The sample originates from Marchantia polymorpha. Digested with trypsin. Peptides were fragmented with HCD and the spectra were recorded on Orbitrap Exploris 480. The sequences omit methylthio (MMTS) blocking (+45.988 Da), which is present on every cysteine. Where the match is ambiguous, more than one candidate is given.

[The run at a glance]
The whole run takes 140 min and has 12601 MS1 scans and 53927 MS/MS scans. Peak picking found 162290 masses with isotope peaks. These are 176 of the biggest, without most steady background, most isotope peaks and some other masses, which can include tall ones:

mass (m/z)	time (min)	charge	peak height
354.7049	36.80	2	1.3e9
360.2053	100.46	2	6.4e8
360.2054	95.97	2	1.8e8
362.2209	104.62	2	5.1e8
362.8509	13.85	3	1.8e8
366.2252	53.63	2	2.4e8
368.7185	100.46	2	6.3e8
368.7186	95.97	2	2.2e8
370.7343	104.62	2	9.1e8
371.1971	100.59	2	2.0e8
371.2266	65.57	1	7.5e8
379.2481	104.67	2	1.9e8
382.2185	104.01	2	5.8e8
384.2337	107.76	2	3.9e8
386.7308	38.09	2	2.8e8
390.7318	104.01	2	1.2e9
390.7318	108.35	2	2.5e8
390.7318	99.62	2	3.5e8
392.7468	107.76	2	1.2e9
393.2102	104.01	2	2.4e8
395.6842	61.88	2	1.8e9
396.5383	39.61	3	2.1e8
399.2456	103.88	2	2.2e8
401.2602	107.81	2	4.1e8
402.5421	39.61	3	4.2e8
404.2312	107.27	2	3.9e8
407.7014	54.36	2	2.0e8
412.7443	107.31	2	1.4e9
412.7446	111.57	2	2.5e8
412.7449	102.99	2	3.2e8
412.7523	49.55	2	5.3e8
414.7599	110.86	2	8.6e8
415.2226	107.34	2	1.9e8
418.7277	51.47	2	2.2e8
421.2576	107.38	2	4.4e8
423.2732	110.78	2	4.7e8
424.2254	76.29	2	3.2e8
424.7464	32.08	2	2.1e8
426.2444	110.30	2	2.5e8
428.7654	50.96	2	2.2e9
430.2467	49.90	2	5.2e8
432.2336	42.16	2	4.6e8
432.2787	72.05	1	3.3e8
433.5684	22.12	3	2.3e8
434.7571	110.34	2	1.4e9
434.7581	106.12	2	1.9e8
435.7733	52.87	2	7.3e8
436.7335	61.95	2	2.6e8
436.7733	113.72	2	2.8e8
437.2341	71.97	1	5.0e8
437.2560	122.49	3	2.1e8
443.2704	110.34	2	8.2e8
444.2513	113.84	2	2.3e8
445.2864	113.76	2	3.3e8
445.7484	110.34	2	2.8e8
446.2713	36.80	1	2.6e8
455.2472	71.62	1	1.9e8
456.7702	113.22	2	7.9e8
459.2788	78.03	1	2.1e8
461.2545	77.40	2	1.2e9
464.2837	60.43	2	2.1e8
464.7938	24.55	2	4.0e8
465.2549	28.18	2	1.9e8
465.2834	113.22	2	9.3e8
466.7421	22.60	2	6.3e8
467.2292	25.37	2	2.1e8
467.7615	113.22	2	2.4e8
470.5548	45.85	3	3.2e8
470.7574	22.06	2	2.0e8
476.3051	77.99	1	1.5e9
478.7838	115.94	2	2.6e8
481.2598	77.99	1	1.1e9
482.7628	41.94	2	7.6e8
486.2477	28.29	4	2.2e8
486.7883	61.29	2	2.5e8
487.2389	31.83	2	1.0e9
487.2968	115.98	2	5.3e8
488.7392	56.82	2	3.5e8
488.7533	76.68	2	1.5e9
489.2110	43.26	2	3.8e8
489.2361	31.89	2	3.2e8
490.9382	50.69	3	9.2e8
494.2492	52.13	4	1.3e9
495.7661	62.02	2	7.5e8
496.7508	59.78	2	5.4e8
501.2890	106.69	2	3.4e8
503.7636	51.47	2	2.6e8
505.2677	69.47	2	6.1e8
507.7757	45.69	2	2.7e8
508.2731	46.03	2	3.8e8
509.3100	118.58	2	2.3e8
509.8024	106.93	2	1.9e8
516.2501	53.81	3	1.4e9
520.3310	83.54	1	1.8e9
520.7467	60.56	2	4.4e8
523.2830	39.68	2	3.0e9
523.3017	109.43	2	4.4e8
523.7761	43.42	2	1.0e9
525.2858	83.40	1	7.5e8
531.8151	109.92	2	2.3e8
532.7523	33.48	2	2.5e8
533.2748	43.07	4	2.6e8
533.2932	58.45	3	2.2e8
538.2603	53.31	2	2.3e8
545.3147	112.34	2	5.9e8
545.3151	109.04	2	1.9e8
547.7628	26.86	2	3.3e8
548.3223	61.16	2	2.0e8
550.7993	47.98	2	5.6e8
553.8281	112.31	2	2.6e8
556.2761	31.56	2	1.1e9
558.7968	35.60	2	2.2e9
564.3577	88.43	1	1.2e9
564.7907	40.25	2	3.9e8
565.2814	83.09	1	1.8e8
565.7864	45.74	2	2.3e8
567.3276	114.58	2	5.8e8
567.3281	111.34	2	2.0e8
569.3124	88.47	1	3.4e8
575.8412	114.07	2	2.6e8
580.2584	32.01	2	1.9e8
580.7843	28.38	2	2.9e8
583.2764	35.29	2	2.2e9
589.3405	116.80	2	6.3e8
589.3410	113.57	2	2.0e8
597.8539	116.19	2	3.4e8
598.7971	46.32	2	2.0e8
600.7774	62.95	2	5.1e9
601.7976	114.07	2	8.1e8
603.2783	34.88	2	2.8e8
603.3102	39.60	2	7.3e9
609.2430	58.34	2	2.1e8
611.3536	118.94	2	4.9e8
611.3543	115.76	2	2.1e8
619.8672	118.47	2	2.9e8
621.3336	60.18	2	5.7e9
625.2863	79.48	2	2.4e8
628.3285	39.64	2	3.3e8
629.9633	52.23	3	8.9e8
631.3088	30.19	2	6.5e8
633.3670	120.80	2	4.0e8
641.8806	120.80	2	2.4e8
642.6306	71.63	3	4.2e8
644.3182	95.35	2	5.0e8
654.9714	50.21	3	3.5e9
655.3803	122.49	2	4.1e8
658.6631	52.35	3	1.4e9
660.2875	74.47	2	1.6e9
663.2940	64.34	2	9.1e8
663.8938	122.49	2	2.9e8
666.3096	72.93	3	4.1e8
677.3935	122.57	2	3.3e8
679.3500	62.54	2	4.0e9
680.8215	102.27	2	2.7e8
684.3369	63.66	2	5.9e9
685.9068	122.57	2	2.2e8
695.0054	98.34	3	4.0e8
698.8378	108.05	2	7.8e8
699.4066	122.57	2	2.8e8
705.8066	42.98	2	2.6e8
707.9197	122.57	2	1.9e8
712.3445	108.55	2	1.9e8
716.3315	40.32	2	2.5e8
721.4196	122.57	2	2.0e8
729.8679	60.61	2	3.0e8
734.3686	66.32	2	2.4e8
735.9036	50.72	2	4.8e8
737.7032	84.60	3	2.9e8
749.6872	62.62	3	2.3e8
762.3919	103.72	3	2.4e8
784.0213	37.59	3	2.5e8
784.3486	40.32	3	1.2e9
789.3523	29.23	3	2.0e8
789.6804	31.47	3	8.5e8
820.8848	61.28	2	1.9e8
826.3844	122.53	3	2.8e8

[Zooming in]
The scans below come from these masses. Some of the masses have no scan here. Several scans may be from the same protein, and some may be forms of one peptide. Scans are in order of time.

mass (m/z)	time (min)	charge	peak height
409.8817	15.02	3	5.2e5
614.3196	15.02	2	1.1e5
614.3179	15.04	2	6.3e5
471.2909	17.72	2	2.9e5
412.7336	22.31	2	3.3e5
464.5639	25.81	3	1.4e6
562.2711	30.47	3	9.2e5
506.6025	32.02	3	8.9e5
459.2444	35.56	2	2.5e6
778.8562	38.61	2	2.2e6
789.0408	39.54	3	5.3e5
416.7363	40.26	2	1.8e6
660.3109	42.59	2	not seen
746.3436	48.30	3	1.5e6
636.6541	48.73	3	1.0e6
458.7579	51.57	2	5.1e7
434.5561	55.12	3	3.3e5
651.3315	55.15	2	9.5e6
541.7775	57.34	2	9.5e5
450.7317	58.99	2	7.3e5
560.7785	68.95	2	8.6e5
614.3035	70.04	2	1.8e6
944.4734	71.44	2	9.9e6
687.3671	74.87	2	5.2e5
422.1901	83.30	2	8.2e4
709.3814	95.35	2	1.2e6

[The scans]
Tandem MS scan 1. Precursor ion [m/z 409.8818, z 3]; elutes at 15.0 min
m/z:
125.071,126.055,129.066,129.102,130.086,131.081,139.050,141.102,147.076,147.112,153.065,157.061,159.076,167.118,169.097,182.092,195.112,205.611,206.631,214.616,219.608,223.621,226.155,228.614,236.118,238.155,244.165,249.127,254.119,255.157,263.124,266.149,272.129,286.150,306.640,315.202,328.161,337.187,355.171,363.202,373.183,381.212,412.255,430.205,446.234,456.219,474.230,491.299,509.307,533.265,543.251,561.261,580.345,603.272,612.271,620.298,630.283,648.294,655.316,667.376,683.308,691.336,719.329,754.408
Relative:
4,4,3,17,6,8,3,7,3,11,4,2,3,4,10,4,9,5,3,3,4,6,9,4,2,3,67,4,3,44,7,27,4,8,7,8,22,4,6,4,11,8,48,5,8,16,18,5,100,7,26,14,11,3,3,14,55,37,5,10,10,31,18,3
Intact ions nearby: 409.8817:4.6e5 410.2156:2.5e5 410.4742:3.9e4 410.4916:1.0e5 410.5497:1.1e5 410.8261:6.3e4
Possible sequences:
#1 RESTSSAPPAPK [confident]
Source protein: Acetyltransferase component of pyruvate dehydrogenase complex (AXG93_3822s1260, A0A176WJT1)
Fragment ions: 129.102: y1-H2O, 130.086: y1-NH3, 131.081: SA-CO internal, 141.102: AP-CO internal, 147.112: y1, 159.076: SA internal, 167.118: PP-CO internal, 169.097: AP internal, 195.112: PP internal, 206.631: y4++, 226.155: y2-H2O, 228.614: b4-H2O++, 244.165: y2, 255.157: y5++, 266.149: APP internal, 272.129: b5-H2O++, 286.150: b2, 315.202: y3, 337.187: APPA internal, 355.171: b3-H2O, 363.202: PPAP internal, 373.183: b3, 412.255: y4, 446.234: a4, 456.219: b4-H2O, 474.230: b4, 509.307: y5, 533.265: a5, 543.251: b5-H2O, 561.261: b5, 580.345: y6, 620.298: a6, 630.283: b6-H2O, 648.294: b6, 667.376: y7, 691.336: a7, 719.329: b7, 754.408: y8

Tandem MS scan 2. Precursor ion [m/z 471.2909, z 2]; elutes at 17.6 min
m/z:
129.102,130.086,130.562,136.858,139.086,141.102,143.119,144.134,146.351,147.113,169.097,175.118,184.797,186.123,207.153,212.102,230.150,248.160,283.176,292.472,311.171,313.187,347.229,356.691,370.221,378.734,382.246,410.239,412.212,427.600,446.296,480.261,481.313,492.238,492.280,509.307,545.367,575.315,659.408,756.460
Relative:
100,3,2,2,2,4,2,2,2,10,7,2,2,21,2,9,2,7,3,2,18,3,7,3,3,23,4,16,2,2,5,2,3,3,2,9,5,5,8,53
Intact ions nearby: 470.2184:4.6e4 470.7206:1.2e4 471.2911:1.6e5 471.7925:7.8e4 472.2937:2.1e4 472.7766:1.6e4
Possible sequences:
#1 GKPNVVVTK [confident]
Source protein: Uncharacterized protein (AXG93_2912s1090, A0A176WFX6)
Fragment ions: 129.102: y1-H2O, 130.086: y1-NH3, 147.113: y1, 169.097: b2-NH3, 186.123: b2, 212.102: PN internal, 230.150: y2-H2O, 248.160: y2, 283.176: b3, 311.171: PNV internal, 313.187: NVV internal, 347.229: y3, 370.221: y7-NH3++, 378.734: y7++, 410.239: PNVV internal, 446.296: y4, 509.307: PNVVV internal, 545.367: y5, 659.408: y6, 756.460: y7

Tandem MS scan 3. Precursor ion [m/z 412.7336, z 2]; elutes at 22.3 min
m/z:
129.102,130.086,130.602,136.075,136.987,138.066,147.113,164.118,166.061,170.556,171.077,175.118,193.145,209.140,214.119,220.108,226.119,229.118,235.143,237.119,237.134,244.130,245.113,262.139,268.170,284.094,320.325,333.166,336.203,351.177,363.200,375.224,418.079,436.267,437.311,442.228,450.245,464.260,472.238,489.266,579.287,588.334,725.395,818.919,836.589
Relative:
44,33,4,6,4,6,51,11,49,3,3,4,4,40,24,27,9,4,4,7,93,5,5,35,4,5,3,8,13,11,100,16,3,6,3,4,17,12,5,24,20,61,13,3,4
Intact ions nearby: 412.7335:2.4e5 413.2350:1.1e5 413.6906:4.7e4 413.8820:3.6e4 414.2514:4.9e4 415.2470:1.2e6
Possible sequences:
#1 VHVNIDK [confident]
Source protein: START domain-containing protein (AXG93_1154s1830, A0A176WRH8)
Fragment ions: 129.102: y1-H2O, 130.086: y1-NH3, 147.113: y1, 209.140: a2, 214.119: VN internal, 229.118: ID internal, 237.134: b2, 244.130: y2-H2O, 245.113: y2-NH3, 262.139: y2, 336.203: b3, 351.177: HVN internal, 363.200: y6++, 375.224: y3, 442.228: VNID internal, 450.245: b4, 464.260: HVNI internal, 472.238: y4-NH3, 489.266: y4, 588.334: y5, 725.395: y6

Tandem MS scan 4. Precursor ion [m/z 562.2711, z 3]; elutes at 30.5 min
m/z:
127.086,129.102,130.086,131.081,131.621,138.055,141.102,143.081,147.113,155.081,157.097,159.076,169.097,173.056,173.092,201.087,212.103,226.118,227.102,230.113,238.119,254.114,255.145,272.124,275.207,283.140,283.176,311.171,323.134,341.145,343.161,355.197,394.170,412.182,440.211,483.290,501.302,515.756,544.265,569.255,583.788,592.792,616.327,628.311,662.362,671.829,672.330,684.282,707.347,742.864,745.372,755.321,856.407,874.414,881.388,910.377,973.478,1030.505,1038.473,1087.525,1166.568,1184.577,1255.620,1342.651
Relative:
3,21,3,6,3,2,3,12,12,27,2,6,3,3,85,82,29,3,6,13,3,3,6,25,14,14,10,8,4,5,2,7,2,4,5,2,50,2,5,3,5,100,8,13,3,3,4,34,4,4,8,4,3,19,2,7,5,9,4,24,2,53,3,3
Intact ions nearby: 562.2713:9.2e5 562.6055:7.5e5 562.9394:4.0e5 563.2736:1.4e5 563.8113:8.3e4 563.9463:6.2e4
Possible sequences:
#1 AEAASAPGGVEEDPEKK [confident]
Source protein: valine--tRNA ligase (AXG93_1390s1080, A0A176W9S8)
Fragment ions: 127.086: PG-CO internal, 129.102: y1-H2O, 130.086: y1-NH3, 131.081: AS-CO internal, 141.102: AP-CO internal, 143.081: AA internal, 147.113: y1, 155.081: PG internal, 157.097: GV internal, 159.076: AS internal, 169.097: AP internal, 173.092: a2, 201.087: b2, 212.103: PGG internal, 226.118: APG internal, 227.102: PE internal, 230.113: AAS internal, 254.114: b3-H2O, 272.124: b3, 275.207: y2, 283.140: APGG internal, 311.171: PGGV internal, 343.161: b4, 355.197: PEK internal, 412.182: b5-H2O, 440.211: PGGVE internal, 483.290: y4-H2O, 501.302: y4, 515.756: y9++, 544.265: y10++, 569.255: PGGVEE internal, 583.788: y11-H2O++, 592.792: y11++, 616.327: y5, 628.311: y12++, 671.829: y13++, 672.330: y13++ isotope, 707.347: y14++, 742.864: y15++, 745.372: y6, 856.407: y7-H2O, 874.414: y7, 973.478: y8, 1030.505: y9, 1087.525: y10, 1166.568: y11-H2O, 1184.577: y11, 1255.620: y12, 1342.651: y13

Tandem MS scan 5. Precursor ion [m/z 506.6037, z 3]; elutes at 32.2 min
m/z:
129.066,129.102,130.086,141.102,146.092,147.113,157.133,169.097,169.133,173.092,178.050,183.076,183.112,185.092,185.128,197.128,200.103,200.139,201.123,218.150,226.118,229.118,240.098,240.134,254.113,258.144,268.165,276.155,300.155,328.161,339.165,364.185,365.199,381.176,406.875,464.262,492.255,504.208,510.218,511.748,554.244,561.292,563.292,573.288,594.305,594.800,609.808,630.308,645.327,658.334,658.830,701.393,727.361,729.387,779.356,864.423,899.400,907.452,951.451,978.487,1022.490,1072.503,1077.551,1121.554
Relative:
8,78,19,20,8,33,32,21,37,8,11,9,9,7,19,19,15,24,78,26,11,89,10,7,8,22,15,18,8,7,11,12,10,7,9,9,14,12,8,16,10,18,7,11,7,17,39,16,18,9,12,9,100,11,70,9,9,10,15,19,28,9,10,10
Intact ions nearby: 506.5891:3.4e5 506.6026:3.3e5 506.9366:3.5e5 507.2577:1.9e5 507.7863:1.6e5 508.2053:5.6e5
Possible sequences:
#1 LAQQVAKPQYDEK [confident]
Source protein: Hydroxymethylglutaryl-CoA synthase (AXG93_4601s1120, A0A176W042)
Fragment ions: 129.102: y1-H2O, 130.086: y1-NH3, 147.113: y1, 157.133: a2, 185.128: b2, 258.144: y2-H2O, 276.155: y2, 328.161: AQQ internal, 381.176: y6-H2O++, 504.208: PQYD internal, 554.244: y4, 594.305: y10-H2O++, 594.800: y10-NH3++, 658.334: y11-H2O++, 658.830: y11-NH3++, 779.356: y6, 907.452: y7, 978.487: y8, 1077.551: y9
Probably mixed in: VEAPVASHPGPEEAK, charge 3, m/z 506.59; its peaks: 218.150: y2, 229.118: b2, 300.155: b3, 573.288: y5, 630.308: y6, 727.361: y7, 864.423: y8, 951.451: y9, 1022.490: y10, 1121.554: y11

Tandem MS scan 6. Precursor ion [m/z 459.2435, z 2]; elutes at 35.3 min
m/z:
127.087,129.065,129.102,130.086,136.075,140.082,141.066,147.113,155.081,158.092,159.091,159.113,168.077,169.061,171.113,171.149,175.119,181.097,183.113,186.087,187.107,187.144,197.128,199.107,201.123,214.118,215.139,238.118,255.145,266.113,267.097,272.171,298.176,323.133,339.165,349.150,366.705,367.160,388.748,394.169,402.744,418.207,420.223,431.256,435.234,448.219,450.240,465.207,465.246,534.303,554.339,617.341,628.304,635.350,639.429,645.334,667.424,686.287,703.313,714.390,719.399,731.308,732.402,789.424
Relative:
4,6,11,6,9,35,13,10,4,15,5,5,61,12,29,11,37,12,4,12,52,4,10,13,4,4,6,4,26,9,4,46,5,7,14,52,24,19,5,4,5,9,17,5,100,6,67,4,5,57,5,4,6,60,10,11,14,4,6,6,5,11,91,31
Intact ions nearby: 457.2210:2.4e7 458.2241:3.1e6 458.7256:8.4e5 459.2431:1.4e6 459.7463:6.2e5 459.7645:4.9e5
Possible sequences:
#1 QGPTVYPR [confident]
Source protein: 50S ribosomal protein 6, chloroplastic (Mp_4g21280, A0AAF6BC92)
Fragment ions: 127.087: GP-CO internal, 136.075: immonium Y, 155.081: GP internal, 158.092: a2, 168.077: b2-H2O, 169.061: b2-NH3, 171.113: PT-CO internal, 175.119: y1, 181.097: PT-H2O internal, 183.113: TV-H2O internal, 186.087: b2, 199.107: PT internal, 201.123: TV internal, 255.145: a3, 266.113: b3-NH3, 272.171: y2, 298.176: PTV internal, 366.705: y6++, 367.160: b4-NH3, 418.207: y3-NH3, 435.234: y3, 450.240: precursor-H2O++, 465.246: b5-H2O, 534.303: y4, 617.341: y5-H2O, 628.304: b6-H2O, 635.350: y5, 714.390: y6-H2O, 732.402: y6, 789.424: y7

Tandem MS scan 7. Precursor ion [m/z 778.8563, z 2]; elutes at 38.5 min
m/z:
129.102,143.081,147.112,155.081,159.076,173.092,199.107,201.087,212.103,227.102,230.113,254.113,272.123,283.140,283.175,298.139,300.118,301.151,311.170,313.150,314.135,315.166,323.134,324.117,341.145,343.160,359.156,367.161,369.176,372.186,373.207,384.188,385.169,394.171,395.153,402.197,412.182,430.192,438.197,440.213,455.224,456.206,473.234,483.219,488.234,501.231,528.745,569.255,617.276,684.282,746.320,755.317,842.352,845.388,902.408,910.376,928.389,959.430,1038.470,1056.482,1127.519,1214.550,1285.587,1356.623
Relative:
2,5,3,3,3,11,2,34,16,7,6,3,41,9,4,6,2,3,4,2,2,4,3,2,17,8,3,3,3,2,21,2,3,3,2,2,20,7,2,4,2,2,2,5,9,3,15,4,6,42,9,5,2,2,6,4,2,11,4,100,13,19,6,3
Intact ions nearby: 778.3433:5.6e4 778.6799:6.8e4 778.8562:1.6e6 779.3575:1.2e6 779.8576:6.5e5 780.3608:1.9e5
Against scan 4, the neutral mass is about 128.09 Da lighter. Shared peaks include that scan's b2, b3, b4 and y1. Moved by the same mass: scan 4's y4 to 373.207 (y3 here), y5 to 488.234 (y4 here), y6 to 617.276 (y5 here), y7 to 746.320 (y6 here), y8 to 845.388 (y7 here).
Possible sequences:
#1 AEAASAPGGVEEDPEK [confident]
Source protein: valine--tRNA ligase (AXG93_1390s1080, A0A176W9S8)
Fragment ions: 129.102: y1-H2O, 143.081: AA internal, 147.112: y1, 155.081: PG internal, 159.076: AS internal, 173.092: a2, 199.107: PE-CO internal, 201.087: b2, 212.103: PGG internal, 227.102: PE internal, 230.113: AAS internal, 254.113: b3-H2O, 272.123: b3, 283.140: APGG internal, 301.151: AASA internal, 311.170: PGGV internal, 313.150: SAPG internal, 315.166: a4, 343.160: b4, 359.156: EAAS internal, 373.207: y3, 402.197: a5, 412.182: b5-H2O, 430.192: b5, 440.213: PGGVE internal, 473.234: a6, 483.219: b6-H2O, 488.234: y4, 501.231: b6, 528.745: y10++, 569.255: PGGVEE internal, 617.276: y5, 746.320: y6, 845.388: y7, 902.408: y8, 959.430: y9, 1038.470: y10-H2O, 1056.482: y10, 1127.519: y11, 1214.550: y12, 1285.587: y13, 1356.623: y14

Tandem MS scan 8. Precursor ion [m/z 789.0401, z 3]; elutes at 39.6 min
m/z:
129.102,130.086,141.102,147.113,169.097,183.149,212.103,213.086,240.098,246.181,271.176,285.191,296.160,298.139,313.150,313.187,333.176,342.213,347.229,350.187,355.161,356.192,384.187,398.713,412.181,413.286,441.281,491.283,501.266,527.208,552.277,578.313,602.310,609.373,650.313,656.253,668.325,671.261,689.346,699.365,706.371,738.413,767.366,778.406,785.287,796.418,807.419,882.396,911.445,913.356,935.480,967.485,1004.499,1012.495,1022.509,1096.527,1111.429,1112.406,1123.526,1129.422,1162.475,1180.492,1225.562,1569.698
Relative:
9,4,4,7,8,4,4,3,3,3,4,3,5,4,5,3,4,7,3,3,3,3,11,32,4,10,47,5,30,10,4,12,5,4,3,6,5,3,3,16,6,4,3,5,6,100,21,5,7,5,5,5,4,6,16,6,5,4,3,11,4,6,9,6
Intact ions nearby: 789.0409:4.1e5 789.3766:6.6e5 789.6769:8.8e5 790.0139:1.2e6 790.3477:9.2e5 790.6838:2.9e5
Possible sequences:
#1 KAAAVPAENDEEQTDPPTPAGEK [confident]
Source protein: valine--tRNA ligase (AXG93_1390s1080, A0A176W9S8)
Fragment ions: 129.102: y1-H2O, 130.086: y1-NH3, 141.102: PA-CO internal, 147.113: y1, 169.097: PA internal, 213.086: DP internal, 271.176: b3, 296.160: PPT internal, 298.139: PAE internal, 313.187: AAAV internal, 333.176: y3, 342.213: b4, 350.187: y7++, 355.161: PAGE internal, 398.713: y8++, 412.181: PAEN internal, 413.286: a5, 441.281: b5, 501.266: y5, 527.208: PAEND internal, 602.310: y6, 609.373: b7, 656.253: PAENDE internal, 699.365: y7, 738.413: b8, 778.406: y8-H2O, 796.418: y8, 911.445: y9, 967.485: b10, 1012.495: y10, 1096.527: b11, 1123.526: y11-NH3, 1225.562: b12, 1569.698: b15

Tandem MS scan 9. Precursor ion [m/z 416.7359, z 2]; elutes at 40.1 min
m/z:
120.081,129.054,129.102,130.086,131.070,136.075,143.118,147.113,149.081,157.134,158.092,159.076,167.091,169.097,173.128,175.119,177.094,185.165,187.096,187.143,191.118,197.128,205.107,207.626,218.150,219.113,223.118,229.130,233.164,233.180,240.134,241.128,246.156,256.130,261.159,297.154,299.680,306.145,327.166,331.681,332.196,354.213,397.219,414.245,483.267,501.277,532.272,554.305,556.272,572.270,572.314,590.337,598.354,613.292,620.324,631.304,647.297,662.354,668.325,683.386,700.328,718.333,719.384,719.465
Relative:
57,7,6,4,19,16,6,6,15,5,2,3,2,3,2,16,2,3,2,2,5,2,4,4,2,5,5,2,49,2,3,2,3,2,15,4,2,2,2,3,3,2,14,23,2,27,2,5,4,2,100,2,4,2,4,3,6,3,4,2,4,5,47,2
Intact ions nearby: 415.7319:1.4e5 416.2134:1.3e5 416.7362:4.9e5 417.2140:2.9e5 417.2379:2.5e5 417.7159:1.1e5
Possible sequences:
#1 IFASPAAR [confident]
Source protein: Acetyltransferase component of pyruvate dehydrogenase complex (AXG93_3822s1260, A0A176WJT1)
Fragment ions: 120.081: immonium F, 158.092: y1-NH3, 159.076: AS internal, 169.097: PA internal, 175.119: y1, 191.118: FA-CO internal, 207.626: y4++, 219.113: FA internal, 229.130: y2-NH3, 233.164: a2, 240.134: PAA internal, 246.156: y2, 256.130: ASP internal, 261.159: b2, 306.145: FAS internal, 327.166: ASPA internal, 332.196: b3, 397.219: y4-NH3, 414.245: y4, 483.267: y5-H2O, 501.277: y5, 554.305: y6-H2O, 572.314: y6, 719.384: y7

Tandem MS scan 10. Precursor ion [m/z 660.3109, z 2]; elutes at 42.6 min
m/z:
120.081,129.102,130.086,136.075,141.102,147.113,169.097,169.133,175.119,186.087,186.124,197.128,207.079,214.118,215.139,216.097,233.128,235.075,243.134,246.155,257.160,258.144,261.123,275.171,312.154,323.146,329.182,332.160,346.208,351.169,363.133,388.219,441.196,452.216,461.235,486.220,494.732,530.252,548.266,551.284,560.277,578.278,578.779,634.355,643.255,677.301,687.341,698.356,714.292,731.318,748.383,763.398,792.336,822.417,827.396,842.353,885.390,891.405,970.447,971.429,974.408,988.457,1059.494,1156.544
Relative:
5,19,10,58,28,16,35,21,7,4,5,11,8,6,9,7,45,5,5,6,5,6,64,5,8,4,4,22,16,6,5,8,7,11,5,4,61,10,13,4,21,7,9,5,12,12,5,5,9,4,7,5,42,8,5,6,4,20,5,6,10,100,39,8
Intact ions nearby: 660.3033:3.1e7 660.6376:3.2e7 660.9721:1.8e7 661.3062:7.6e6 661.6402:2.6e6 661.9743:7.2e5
Possible sequences:
#1 YPAPVDESDAQK [confident]
Source protein: E1 ubiquitin-activating enzyme (AXG93_421s1070, A0A176VKI0)
Fragment ions: 129.102: y1-H2O, 130.086: y1-NH3, 136.075: immonium Y, 141.102: PA-CO internal, 147.113: y1, 169.097: PA internal, 169.133: PV-CO internal, 197.128: PV internal, 233.128: a2, 257.160: y2-H2O, 258.144: y2-NH3, 261.123: b2, 275.171: y2, 312.154: PVD internal, 329.182: y3-NH3, 332.160: b3, 346.208: y3, 441.196: PVDE internal, 461.235: y4, 486.220: y9-NH3++, 494.732: y9++, 530.252: y10++, 548.266: y5, 578.779: y11++, 643.255: PVDESD internal, 792.336: y7, 891.405: y8, 970.447: y9-H2O, 971.429: y9-NH3, 974.408: b9, 988.457: y9, 1059.494: y10, 1156.544: y11

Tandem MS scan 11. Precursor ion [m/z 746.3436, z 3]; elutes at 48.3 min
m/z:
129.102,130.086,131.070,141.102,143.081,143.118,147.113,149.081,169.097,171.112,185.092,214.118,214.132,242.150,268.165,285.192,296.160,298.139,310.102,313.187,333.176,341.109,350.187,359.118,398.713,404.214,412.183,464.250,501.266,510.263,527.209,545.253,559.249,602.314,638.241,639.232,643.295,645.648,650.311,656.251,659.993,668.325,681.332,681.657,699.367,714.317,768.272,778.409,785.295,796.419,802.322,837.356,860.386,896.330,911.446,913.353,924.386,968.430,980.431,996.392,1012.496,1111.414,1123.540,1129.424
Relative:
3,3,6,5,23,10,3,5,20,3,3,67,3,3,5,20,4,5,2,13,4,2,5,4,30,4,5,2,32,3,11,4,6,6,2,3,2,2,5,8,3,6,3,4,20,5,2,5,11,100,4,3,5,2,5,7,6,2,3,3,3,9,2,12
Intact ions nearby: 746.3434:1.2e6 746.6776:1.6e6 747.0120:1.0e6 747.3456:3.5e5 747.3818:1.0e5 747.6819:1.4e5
Relative to scan 8, the neutral mass is about 128.09 Da lighter. Shared peaks include scan 8's y5, y6, y7, y7++, y8, y8++, y9 and y10. Moved by the same mass: scan 8's b3 to 143.081 (b2 here), b4 to 214.118 (b3 here), b5 to 313.187 (b4 here), b11 to 968.430 (b10 here).
Possible sequences:
#1 AAAVPAENDEEQTDPPTPAGEK [confident]
Source protein: valine--tRNA ligase (AXG93_1390s1080, A0A176W9S8)
Fragment ions: 129.102: y1-H2O, 130.086: y1-NH3, 141.102: PA-CO internal, 143.081: b2, 143.118: AV-CO internal, 147.113: y1, 169.097: PA internal, 171.112: AV internal, 214.118: b3, 242.150: AAV internal, 268.165: AVP internal, 285.192: a4, 296.160: PPT internal, 298.139: PAE internal, 313.187: b4, 333.176: y3, 341.109: END-H2O internal, 350.187: y7++, 359.118: END internal, 398.713: y8++, 404.214: y4, 412.183: PAEN internal, 464.250: PPTPA internal, 501.266: y5, 527.209: PAEND internal, 602.314: y6, 656.251: PAENDE internal, 699.367: y7, 778.409: y8-H2O, 796.419: y8, 911.446: y9, 968.430: b10, 1012.496: y10

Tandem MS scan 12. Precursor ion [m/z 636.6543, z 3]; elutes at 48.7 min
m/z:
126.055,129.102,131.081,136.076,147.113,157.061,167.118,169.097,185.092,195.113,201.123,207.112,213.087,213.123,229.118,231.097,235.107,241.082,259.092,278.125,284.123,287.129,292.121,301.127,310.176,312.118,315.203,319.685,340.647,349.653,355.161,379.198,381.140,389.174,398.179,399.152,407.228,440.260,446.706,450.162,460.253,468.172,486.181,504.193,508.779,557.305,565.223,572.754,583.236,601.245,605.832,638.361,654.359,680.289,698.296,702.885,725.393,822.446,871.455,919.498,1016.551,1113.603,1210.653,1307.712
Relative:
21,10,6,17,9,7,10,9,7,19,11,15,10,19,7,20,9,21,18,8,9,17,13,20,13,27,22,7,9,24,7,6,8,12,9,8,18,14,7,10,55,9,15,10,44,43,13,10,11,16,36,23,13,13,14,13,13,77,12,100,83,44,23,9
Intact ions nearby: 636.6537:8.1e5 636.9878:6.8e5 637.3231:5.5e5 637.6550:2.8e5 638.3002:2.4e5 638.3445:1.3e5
Possible sequences:
#1 EEASSPPPPPPPSPTPAPR [confident]
Source protein: Acetyltransferase component of pyruvate dehydrogenase complex (AXG93_3822s1260, A0A176WJT1)
Fragment ions: 167.118: PP-CO internal, 169.097: PA internal, 185.092: SP internal, 195.113: PP internal, 231.097: a2, 241.082: b2-H2O, 259.092: b2, 312.118: b3-H2O, 319.685: y6++, 379.198: SPPP internal, 399.152: b4-H2O, 440.260: y4, 460.253: y9++, 486.181: b5-H2O, 504.193: b5, 508.779: y10++, 557.305: y11++, 583.236: b6-H2O, 601.245: b6, 605.832: y12++, 638.361: y6, 654.359: y13++, 680.289: b7-H2O, 698.296: b7, 702.885: y14++, 725.393: y7, 822.446: y8, 919.498: y9, 1016.551: y10, 1113.603: y11, 1210.653: y12, 1307.712: y13

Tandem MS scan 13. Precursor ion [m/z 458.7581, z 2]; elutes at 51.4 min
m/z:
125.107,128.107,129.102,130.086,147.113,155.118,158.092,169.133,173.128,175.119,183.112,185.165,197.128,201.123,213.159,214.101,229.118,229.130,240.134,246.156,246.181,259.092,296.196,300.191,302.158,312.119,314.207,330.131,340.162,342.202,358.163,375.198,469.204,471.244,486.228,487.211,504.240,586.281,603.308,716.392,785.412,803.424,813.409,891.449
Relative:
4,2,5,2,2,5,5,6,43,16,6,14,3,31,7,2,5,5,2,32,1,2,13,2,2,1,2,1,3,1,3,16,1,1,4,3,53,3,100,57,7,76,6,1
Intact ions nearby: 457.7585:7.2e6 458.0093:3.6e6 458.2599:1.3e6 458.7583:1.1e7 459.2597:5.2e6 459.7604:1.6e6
Possible sequences:
#1 LSIVEEAR [confident]
Source protein: 40S ribosomal protein S4 (AXG93_2167s1280, A0A176W437)
Fragment ions: 158.092: y1-NH3, 173.128: a2, 175.119: y1, 183.112: b2-H2O, 185.165: IV-CO internal, 201.123: b2, 213.159: IV internal, 229.118: VE internal, 229.130: y2-NH3, 246.156: y2, 259.092: EE internal, 296.196: b3-H2O, 300.191: SIV internal, 302.158: y5++, 312.119: EEA-H2O internal, 314.207: b3, 330.131: EEA internal, 342.202: IVE internal, 358.163: VEE internal, 375.198: y3, 471.244: IVEE internal, 486.228: y4-H2O, 487.211: y4-NH3, 504.240: y4, 586.281: y5-NH3, 603.308: y5, 716.392: y6, 785.412: y7-H2O, 803.424: y7

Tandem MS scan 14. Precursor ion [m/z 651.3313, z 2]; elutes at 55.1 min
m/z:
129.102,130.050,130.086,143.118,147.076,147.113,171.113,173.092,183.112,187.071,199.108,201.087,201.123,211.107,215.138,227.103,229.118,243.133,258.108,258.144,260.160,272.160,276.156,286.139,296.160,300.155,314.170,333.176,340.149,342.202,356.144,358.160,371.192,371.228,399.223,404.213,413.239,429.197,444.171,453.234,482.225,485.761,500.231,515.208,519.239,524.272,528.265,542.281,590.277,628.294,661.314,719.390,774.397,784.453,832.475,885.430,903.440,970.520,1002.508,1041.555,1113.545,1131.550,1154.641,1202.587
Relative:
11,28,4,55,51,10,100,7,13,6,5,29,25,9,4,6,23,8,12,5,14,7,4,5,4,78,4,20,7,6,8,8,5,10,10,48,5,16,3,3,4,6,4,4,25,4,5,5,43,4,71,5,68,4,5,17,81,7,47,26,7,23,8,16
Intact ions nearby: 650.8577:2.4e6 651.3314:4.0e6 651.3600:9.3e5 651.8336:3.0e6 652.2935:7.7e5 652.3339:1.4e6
Possible sequences:
#1 VAEVELAADAGEK [confident]
Source protein: proline--tRNA ligase (AXG93_4448s1320, A0A176VDQ2)
Fragment ions: 129.102: y1-H2O, 130.086: y1-NH3, 143.118: a2, 147.113: y1, 171.113: b2, 173.092: AE-CO internal, 187.071: AD internal, 201.087: AE internal, 201.123: EV-CO internal, 211.107: EV-H2O internal, 215.138: EL-CO internal, 229.118: EV internal, 243.133: EL internal, 258.108: AAD internal, 258.144: y2-H2O, 272.160: a3, 276.156: y2, 296.160: ELA-H2O internal, 300.155: b3, 314.170: ELA internal, 333.176: y3, 340.149: EVE-H2O internal, 342.202: VEL internal, 358.160: EVE internal, 371.192: LAAD internal, 371.228: a4, 399.223: b4, 404.213: y4, 413.239: VELA internal, 429.197: AEVE internal, 519.239: y5, 528.265: b5, 590.277: y6, 661.314: y7, 774.397: y8, 885.430: y9-H2O, 903.440: y9, 1002.508: y10, 1113.545: y11-H2O, 1131.550: y11, 1202.587: y12

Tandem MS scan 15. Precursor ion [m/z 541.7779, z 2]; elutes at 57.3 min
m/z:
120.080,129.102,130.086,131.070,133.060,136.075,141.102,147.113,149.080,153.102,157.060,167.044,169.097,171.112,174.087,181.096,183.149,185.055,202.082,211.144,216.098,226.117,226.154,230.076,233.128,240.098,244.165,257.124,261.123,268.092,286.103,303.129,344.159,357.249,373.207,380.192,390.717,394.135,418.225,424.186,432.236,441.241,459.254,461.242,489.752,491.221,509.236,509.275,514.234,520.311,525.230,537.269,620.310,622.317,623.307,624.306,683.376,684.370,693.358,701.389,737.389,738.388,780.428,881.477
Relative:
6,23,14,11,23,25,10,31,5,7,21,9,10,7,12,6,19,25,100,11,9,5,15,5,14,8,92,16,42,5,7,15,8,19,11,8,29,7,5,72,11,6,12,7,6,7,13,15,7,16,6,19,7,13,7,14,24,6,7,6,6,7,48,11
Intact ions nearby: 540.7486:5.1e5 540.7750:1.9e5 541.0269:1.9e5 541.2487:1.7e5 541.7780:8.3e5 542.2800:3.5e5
Possible sequences:
#1 SNTPYYLPK [confident]
Source protein: Uncharacterized protein (AXG93_2912s1090, A0A176WFX6)
Fragment ions: 129.102: y1-H2O, 130.086: y1-NH3, 136.075: immonium Y, 147.113: y1, 174.087: a2, 183.149: LP-CO internal, 185.055: b2-NH3, 202.082: b2, 211.144: LP internal, 216.098: NT internal, 226.154: y2-H2O, 233.128: PY-CO internal, 244.165: y2, 261.123: PY internal, 286.103: b3-NH3, 303.129: b3, 357.249: y3, 390.717: y6++, 424.186: PYY internal, 432.236: y7-H2O++, 441.241: y7++, 489.752: y8-NH3++, 520.311: y4, 525.230: TPYY internal, 537.269: PYYL internal, 683.376: y5, 780.428: y6, 881.477: y7

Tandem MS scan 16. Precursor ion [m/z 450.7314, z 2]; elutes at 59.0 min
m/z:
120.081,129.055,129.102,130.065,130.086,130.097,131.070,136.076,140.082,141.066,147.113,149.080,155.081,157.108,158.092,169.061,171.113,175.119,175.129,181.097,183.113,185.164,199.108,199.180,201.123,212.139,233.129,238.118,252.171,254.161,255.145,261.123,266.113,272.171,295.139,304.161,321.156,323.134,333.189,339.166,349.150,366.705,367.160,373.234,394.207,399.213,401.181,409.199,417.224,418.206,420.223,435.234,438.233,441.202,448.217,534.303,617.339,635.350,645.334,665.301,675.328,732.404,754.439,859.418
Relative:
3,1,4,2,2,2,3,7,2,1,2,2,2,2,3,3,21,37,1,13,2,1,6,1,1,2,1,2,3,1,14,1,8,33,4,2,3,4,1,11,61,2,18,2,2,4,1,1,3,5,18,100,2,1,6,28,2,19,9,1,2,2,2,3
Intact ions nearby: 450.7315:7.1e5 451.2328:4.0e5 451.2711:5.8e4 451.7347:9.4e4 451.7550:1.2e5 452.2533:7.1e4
Compared with scan 6, the neutral mass is about 17.02 Da lighter. The peaks in common include scan 6's y1, y2, y3, y4, y5, y6 and y6++. Shifted by that mass: scan 6's b2 to 169.061.
Possible sequences:
#1 [-17.0265]-QGPTVYPR [confident]
Source protein: 50S ribosomal protein 6, chloroplastic (Mp_4g21280, A0AAF6BC92)
Fragment ions: 136.076: immonium Y, 141.066: a2, 155.081: GP internal, 157.108: y1-H2O, 158.092: y1-NH3, 169.061: b2, 171.113: PT-CO internal, 175.119: y1, 181.097: PT-H2O internal, 183.113: TV-H2O internal, 199.108: PT internal, 201.123: TV internal, 233.129: YP-CO internal, 238.118: a3, 254.161: y2-H2O, 255.145: y2-NH3, 261.123: YP internal, 266.113: b3, 272.171: y2, 339.166: a4, 349.150: b4-H2O, 366.705: y6++, 367.160: b4, 417.224: y3-H2O, 418.206: y3-NH3, 435.234: y3, 448.217: b5-H2O, 534.303: y4, 617.339: y5-H2O, 635.350: y5, 732.404: y6

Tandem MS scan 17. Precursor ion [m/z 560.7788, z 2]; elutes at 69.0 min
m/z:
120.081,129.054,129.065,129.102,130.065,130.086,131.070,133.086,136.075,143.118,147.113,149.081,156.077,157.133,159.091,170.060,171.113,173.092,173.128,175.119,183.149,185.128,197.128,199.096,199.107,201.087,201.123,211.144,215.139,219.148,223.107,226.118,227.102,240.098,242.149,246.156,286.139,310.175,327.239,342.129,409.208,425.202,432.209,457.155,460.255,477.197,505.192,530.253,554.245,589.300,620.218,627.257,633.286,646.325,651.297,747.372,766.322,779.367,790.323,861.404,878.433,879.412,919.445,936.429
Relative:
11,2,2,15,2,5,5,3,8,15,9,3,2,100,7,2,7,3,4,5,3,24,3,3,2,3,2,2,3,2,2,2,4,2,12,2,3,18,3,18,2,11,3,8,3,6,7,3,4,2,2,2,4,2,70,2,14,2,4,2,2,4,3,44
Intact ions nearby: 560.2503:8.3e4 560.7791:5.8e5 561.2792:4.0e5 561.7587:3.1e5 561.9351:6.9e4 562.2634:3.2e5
Possible sequences:
#1 AIGIDPEDYK [confident]
Source protein: UDP-N-acetylmuramoyl-L-alanyl-D-glutamate--2,6-diaminopimelate ligase MurE homolog, chloroplastic (AXG93_2752s2290, A0A176VV95)
Fragment ions: 129.102: y1-H2O, 130.086: y1-NH3, 136.075: immonium Y, 143.118: IG-CO internal, 147.113: y1, 157.133: a2, 171.113: IG internal, 185.128: b2, 199.107: PE-CO internal, 227.102: PE internal, 242.149: b3, 286.139: GID internal, 310.175: y2, 342.129: DPE internal, 425.202: y3, 457.155: DPED internal, 505.192: PEDY internal, 554.245: y4, 633.286: y5-H2O, 651.297: y5, 766.322: y6, 861.404: y7-H2O, 879.412: y7, 936.429: y8

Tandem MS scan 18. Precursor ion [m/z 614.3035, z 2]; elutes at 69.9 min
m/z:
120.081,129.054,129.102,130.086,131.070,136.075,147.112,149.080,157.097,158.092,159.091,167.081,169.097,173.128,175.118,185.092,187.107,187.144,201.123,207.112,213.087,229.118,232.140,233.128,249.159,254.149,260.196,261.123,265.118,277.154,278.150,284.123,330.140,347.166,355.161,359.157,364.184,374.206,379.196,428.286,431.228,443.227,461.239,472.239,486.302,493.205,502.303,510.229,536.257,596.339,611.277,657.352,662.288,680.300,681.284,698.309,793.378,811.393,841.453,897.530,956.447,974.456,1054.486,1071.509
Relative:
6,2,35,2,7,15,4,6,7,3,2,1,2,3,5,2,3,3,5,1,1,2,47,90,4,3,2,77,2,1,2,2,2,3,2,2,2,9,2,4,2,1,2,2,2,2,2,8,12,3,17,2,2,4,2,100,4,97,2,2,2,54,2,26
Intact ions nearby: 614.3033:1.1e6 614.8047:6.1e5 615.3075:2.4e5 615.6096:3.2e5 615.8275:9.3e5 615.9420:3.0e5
Possible sequences:
#1 GVPYISTYDGR [confident]
Source protein: 40S ribosomal protein S4 (AXG93_2167s1280, A0A176W437)
Fragment ions: 129.102: a2, 136.075: immonium Y, 157.097: b2, 158.092: y1-NH3, 173.128: IS-CO internal, 175.118: y1, 201.123: IS internal, 232.140: y2, 233.128: PY-CO internal, 249.159: YI-CO internal, 254.149: b3, 261.123: PY internal, 265.118: TY internal, 277.154: YI internal, 330.140: y3-NH3, 347.166: y3, 364.184: YIS internal, 374.206: PYI internal, 461.239: PYIS internal, 493.205: y4-NH3, 510.229: y4, 536.257: y9++, 611.277: y5, 680.300: y6-H2O, 681.284: y6-NH3, 698.309: y6, 793.378: y7-H2O, 811.393: y7, 956.447: y8-H2O, 974.456: y8, 1054.486: y9-NH3, 1071.509: y9

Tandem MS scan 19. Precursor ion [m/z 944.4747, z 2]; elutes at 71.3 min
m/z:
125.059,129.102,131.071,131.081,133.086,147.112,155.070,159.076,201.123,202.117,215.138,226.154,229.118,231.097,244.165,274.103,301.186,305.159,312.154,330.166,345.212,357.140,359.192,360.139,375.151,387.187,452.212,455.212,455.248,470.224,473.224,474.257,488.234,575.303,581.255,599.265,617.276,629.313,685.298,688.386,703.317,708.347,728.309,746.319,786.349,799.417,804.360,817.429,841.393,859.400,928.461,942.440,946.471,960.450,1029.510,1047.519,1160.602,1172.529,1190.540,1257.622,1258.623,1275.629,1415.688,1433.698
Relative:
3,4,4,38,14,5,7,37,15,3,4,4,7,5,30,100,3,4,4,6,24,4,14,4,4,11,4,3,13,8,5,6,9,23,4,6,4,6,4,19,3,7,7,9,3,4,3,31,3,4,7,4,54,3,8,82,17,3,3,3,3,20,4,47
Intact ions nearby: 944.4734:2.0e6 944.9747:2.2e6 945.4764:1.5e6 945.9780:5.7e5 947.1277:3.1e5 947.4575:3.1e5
Possible sequences: unidentified

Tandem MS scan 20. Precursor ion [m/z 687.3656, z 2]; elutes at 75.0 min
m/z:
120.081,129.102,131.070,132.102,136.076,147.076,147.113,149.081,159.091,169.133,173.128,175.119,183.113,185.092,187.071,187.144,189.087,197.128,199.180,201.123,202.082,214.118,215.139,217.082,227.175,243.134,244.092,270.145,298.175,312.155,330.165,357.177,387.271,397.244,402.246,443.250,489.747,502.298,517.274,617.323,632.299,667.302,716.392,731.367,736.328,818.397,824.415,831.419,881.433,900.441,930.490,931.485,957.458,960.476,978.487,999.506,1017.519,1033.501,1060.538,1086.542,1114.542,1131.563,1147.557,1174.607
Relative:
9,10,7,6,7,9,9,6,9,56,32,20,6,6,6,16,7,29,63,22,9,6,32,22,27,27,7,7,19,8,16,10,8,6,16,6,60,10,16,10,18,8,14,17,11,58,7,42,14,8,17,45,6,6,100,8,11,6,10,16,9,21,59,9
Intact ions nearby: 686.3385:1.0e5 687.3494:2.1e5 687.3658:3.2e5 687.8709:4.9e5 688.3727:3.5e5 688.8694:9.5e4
Possible sequences:
#1 LLSELSVDDQVR [confident]
Source protein: Importin N-terminal domain-containing protein (AXG93_3678s1050, A0A176W7M5)
Fragment ions: 175.119: y1, 199.180: a2, 227.175: b2, 312.155: LSE-H2O internal, 330.165: LSE internal, 402.246: y3, 443.250: b4, 517.274: y4, 632.299: y5, 731.367: y6, 818.397: y7, 931.485: y8, 1147.557: y10

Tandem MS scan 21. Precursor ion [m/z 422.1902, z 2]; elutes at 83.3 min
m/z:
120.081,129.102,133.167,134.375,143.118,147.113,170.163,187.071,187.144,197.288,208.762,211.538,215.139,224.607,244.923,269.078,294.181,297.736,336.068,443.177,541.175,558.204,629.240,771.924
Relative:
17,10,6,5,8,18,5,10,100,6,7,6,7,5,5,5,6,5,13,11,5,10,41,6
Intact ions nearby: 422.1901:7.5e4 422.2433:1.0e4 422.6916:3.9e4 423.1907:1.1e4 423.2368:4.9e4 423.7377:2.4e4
Possible sequences:
#1 TLADCFK [confident]
Source protein: Importin N-terminal domain-containing protein (AXG93_3678s1050, A0A176W7M5)
Fragment ions: 120.081: immonium F, 129.102: y1-H2O, 147.113: y1, 187.071: AD internal, 187.144: a2, 215.139: b2, 294.181: y2, 336.068: ADC internal, 443.177: y3, 541.175: y4-NH3, 558.204: y4, 629.240: y5

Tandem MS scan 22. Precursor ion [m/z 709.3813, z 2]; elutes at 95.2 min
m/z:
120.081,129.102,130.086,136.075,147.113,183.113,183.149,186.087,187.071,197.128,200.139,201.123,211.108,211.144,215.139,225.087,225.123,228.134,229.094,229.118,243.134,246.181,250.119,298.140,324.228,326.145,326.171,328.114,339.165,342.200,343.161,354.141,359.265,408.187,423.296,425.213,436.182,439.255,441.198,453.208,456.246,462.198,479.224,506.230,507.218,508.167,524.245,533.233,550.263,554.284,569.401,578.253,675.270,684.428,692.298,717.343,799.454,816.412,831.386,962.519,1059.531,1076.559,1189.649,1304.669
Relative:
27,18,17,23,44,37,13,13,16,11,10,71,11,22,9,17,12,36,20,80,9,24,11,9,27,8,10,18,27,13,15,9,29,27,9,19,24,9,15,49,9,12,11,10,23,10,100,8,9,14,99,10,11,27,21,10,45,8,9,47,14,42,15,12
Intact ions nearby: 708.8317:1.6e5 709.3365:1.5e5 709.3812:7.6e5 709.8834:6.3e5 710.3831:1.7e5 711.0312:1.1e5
Possible sequences:
#1 LDLNYDDPILVK [confident]
Source protein: Protein TIC 214 (tic214, A0A2Z6DTA6)
Fragment ions: 129.102: y1-H2O, 130.086: y1-NH3, 136.075: immonium Y, 147.113: y1, 183.149: PI-CO internal, 200.139: LN-CO internal, 201.123: a2, 211.108: b2-H2O, 211.144: PI internal, 228.134: LN internal, 229.118: b2, 246.181: y2, 324.228: PIL internal, 326.171: DPI internal, 328.114: DDP internal, 342.200: b3, 343.161: DLN internal, 359.265: y3, 423.296: PILV internal, 439.255: DPIL internal, 441.198: DDPI internal, 456.246: b4, 508.167: NYDD internal, 569.401: y5, 684.428: y6, 799.454: y7, 962.519: y8, 1059.531: y9-NH3, 1076.559: y9, 1189.649: y10, 1304.669: y11

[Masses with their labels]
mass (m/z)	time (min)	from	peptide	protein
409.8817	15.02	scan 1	RESTSSAPPAPK	Acetyltransferase component of pyruvate dehydrogenase complex (A0A176WJT1)
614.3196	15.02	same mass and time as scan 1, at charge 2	RESTSSAPPAPK	Acetyltransferase component of pyruvate dehydrogenase complex (A0A176WJT1)
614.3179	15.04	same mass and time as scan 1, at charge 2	RESTSSAPPAPK	Acetyltransferase component of pyruvate dehydrogenase complex (A0A176WJT1)
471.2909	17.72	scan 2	GKPNVVVTK	Uncharacterized protein (A0A176WFX6)
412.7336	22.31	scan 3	VHVNIDK	START domain-containing protein (A0A176WRH8)
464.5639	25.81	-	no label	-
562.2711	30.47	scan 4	AEAASAPGGVEEDPEKK	valine--tRNA ligase (A0A176W9S8)
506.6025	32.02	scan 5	LAQQVAKPQYDEK	Hydroxymethylglutaryl-CoA synthase (A0A176W042)
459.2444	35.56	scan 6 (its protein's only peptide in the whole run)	QGPTVYPR	50S ribosomal protein 6, chloroplastic (A0AAF6BC92) (rests on one peptide)
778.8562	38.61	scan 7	AEAASAPGGVEEDPEK	valine--tRNA ligase (A0A176W9S8)
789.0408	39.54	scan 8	KAAAVPAENDEEQTDPPTPAGEK	valine--tRNA ligase (A0A176W9S8)
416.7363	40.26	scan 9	IFASPAAR	Acetyltransferase component of pyruvate dehydrogenase complex (A0A176WJT1)
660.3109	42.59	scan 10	YPAPVDESDAQK	E1 ubiquitin-activating enzyme (A0A176VKI0)
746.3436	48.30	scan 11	AAAVPAENDEEQTDPPTPAGEK	valine--tRNA ligase (A0A176W9S8)
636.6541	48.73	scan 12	EEASSPPPPPPPSPTPAPR	Acetyltransferase component of pyruvate dehydrogenase complex (A0A176WJT1)
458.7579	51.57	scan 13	LSIVEEAR	40S ribosomal protein S4 (A0A176W437)
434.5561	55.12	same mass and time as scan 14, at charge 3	VAEVELAADAGEK	proline--tRNA ligase (A0A176VDQ2)
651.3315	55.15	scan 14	VAEVELAADAGEK	proline--tRNA ligase (A0A176VDQ2)
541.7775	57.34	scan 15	SNTPYYLPK	Uncharacterized protein (A0A176WFX6)
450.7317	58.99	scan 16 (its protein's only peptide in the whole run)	[-17.0265]-QGPTVYPR	50S ribosomal protein 6, chloroplastic (A0AAF6BC92) (rests on one peptide)
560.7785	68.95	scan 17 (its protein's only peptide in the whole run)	AIGIDPEDYK	UDP-N-acetylmuramoyl-L-alanyl-D-glutamate--2,6-diaminopimelate ligase MurE homolog, chloroplastic (A0A176VV95) (rests on one peptide)
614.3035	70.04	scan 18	GVPYISTYDGR	40S ribosomal protein S4 (A0A176W437)
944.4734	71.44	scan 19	no label	-
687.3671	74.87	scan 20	LLSELSVDDQVR	Importin N-terminal domain-containing protein (A0A176W7M5)
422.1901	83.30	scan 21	TLADCFK	Importin N-terminal domain-containing protein (A0A176W7M5)
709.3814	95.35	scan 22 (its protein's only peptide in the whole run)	LDLNYDDPILVK	tic214 (rests on one peptide)

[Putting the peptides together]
- Scans 1, 9 and 12: 3 peptides of Acetyltransferase component of pyruvate dehydrogenase complex (AXG93_3822s1260, A0A176WJT1). These scans cover residues 398-428 and 434-441 of its 737 residues.
- Scans 2 and 15: 2 peptides of Uncharacterized protein (AXG93_2912s1090, A0A176WFX6). These scans cover residues 169-177 and 259-267 of its 451 residues.
- Scans 4, 7, 8 and 11: 4 peptides of valine--tRNA ligase (AXG93_1390s1080, A0A176W9S8). These scans cover residues 9-25 and 70-92 of its 1065 residues.
- Scans 13 and 18: 2 peptides of 40S ribosomal protein S4 (AXG93_2167s1280, A0A176W437). These scans cover residues 135-145 and 246-253 of its 263 residues.
- Scans 20 and 21: 2 peptides of Importin N-terminal domain-containing protein (AXG93_3678s1050, A0A176W7M5). These scans cover residues 10-16 and 49-60 of its 1020 residues.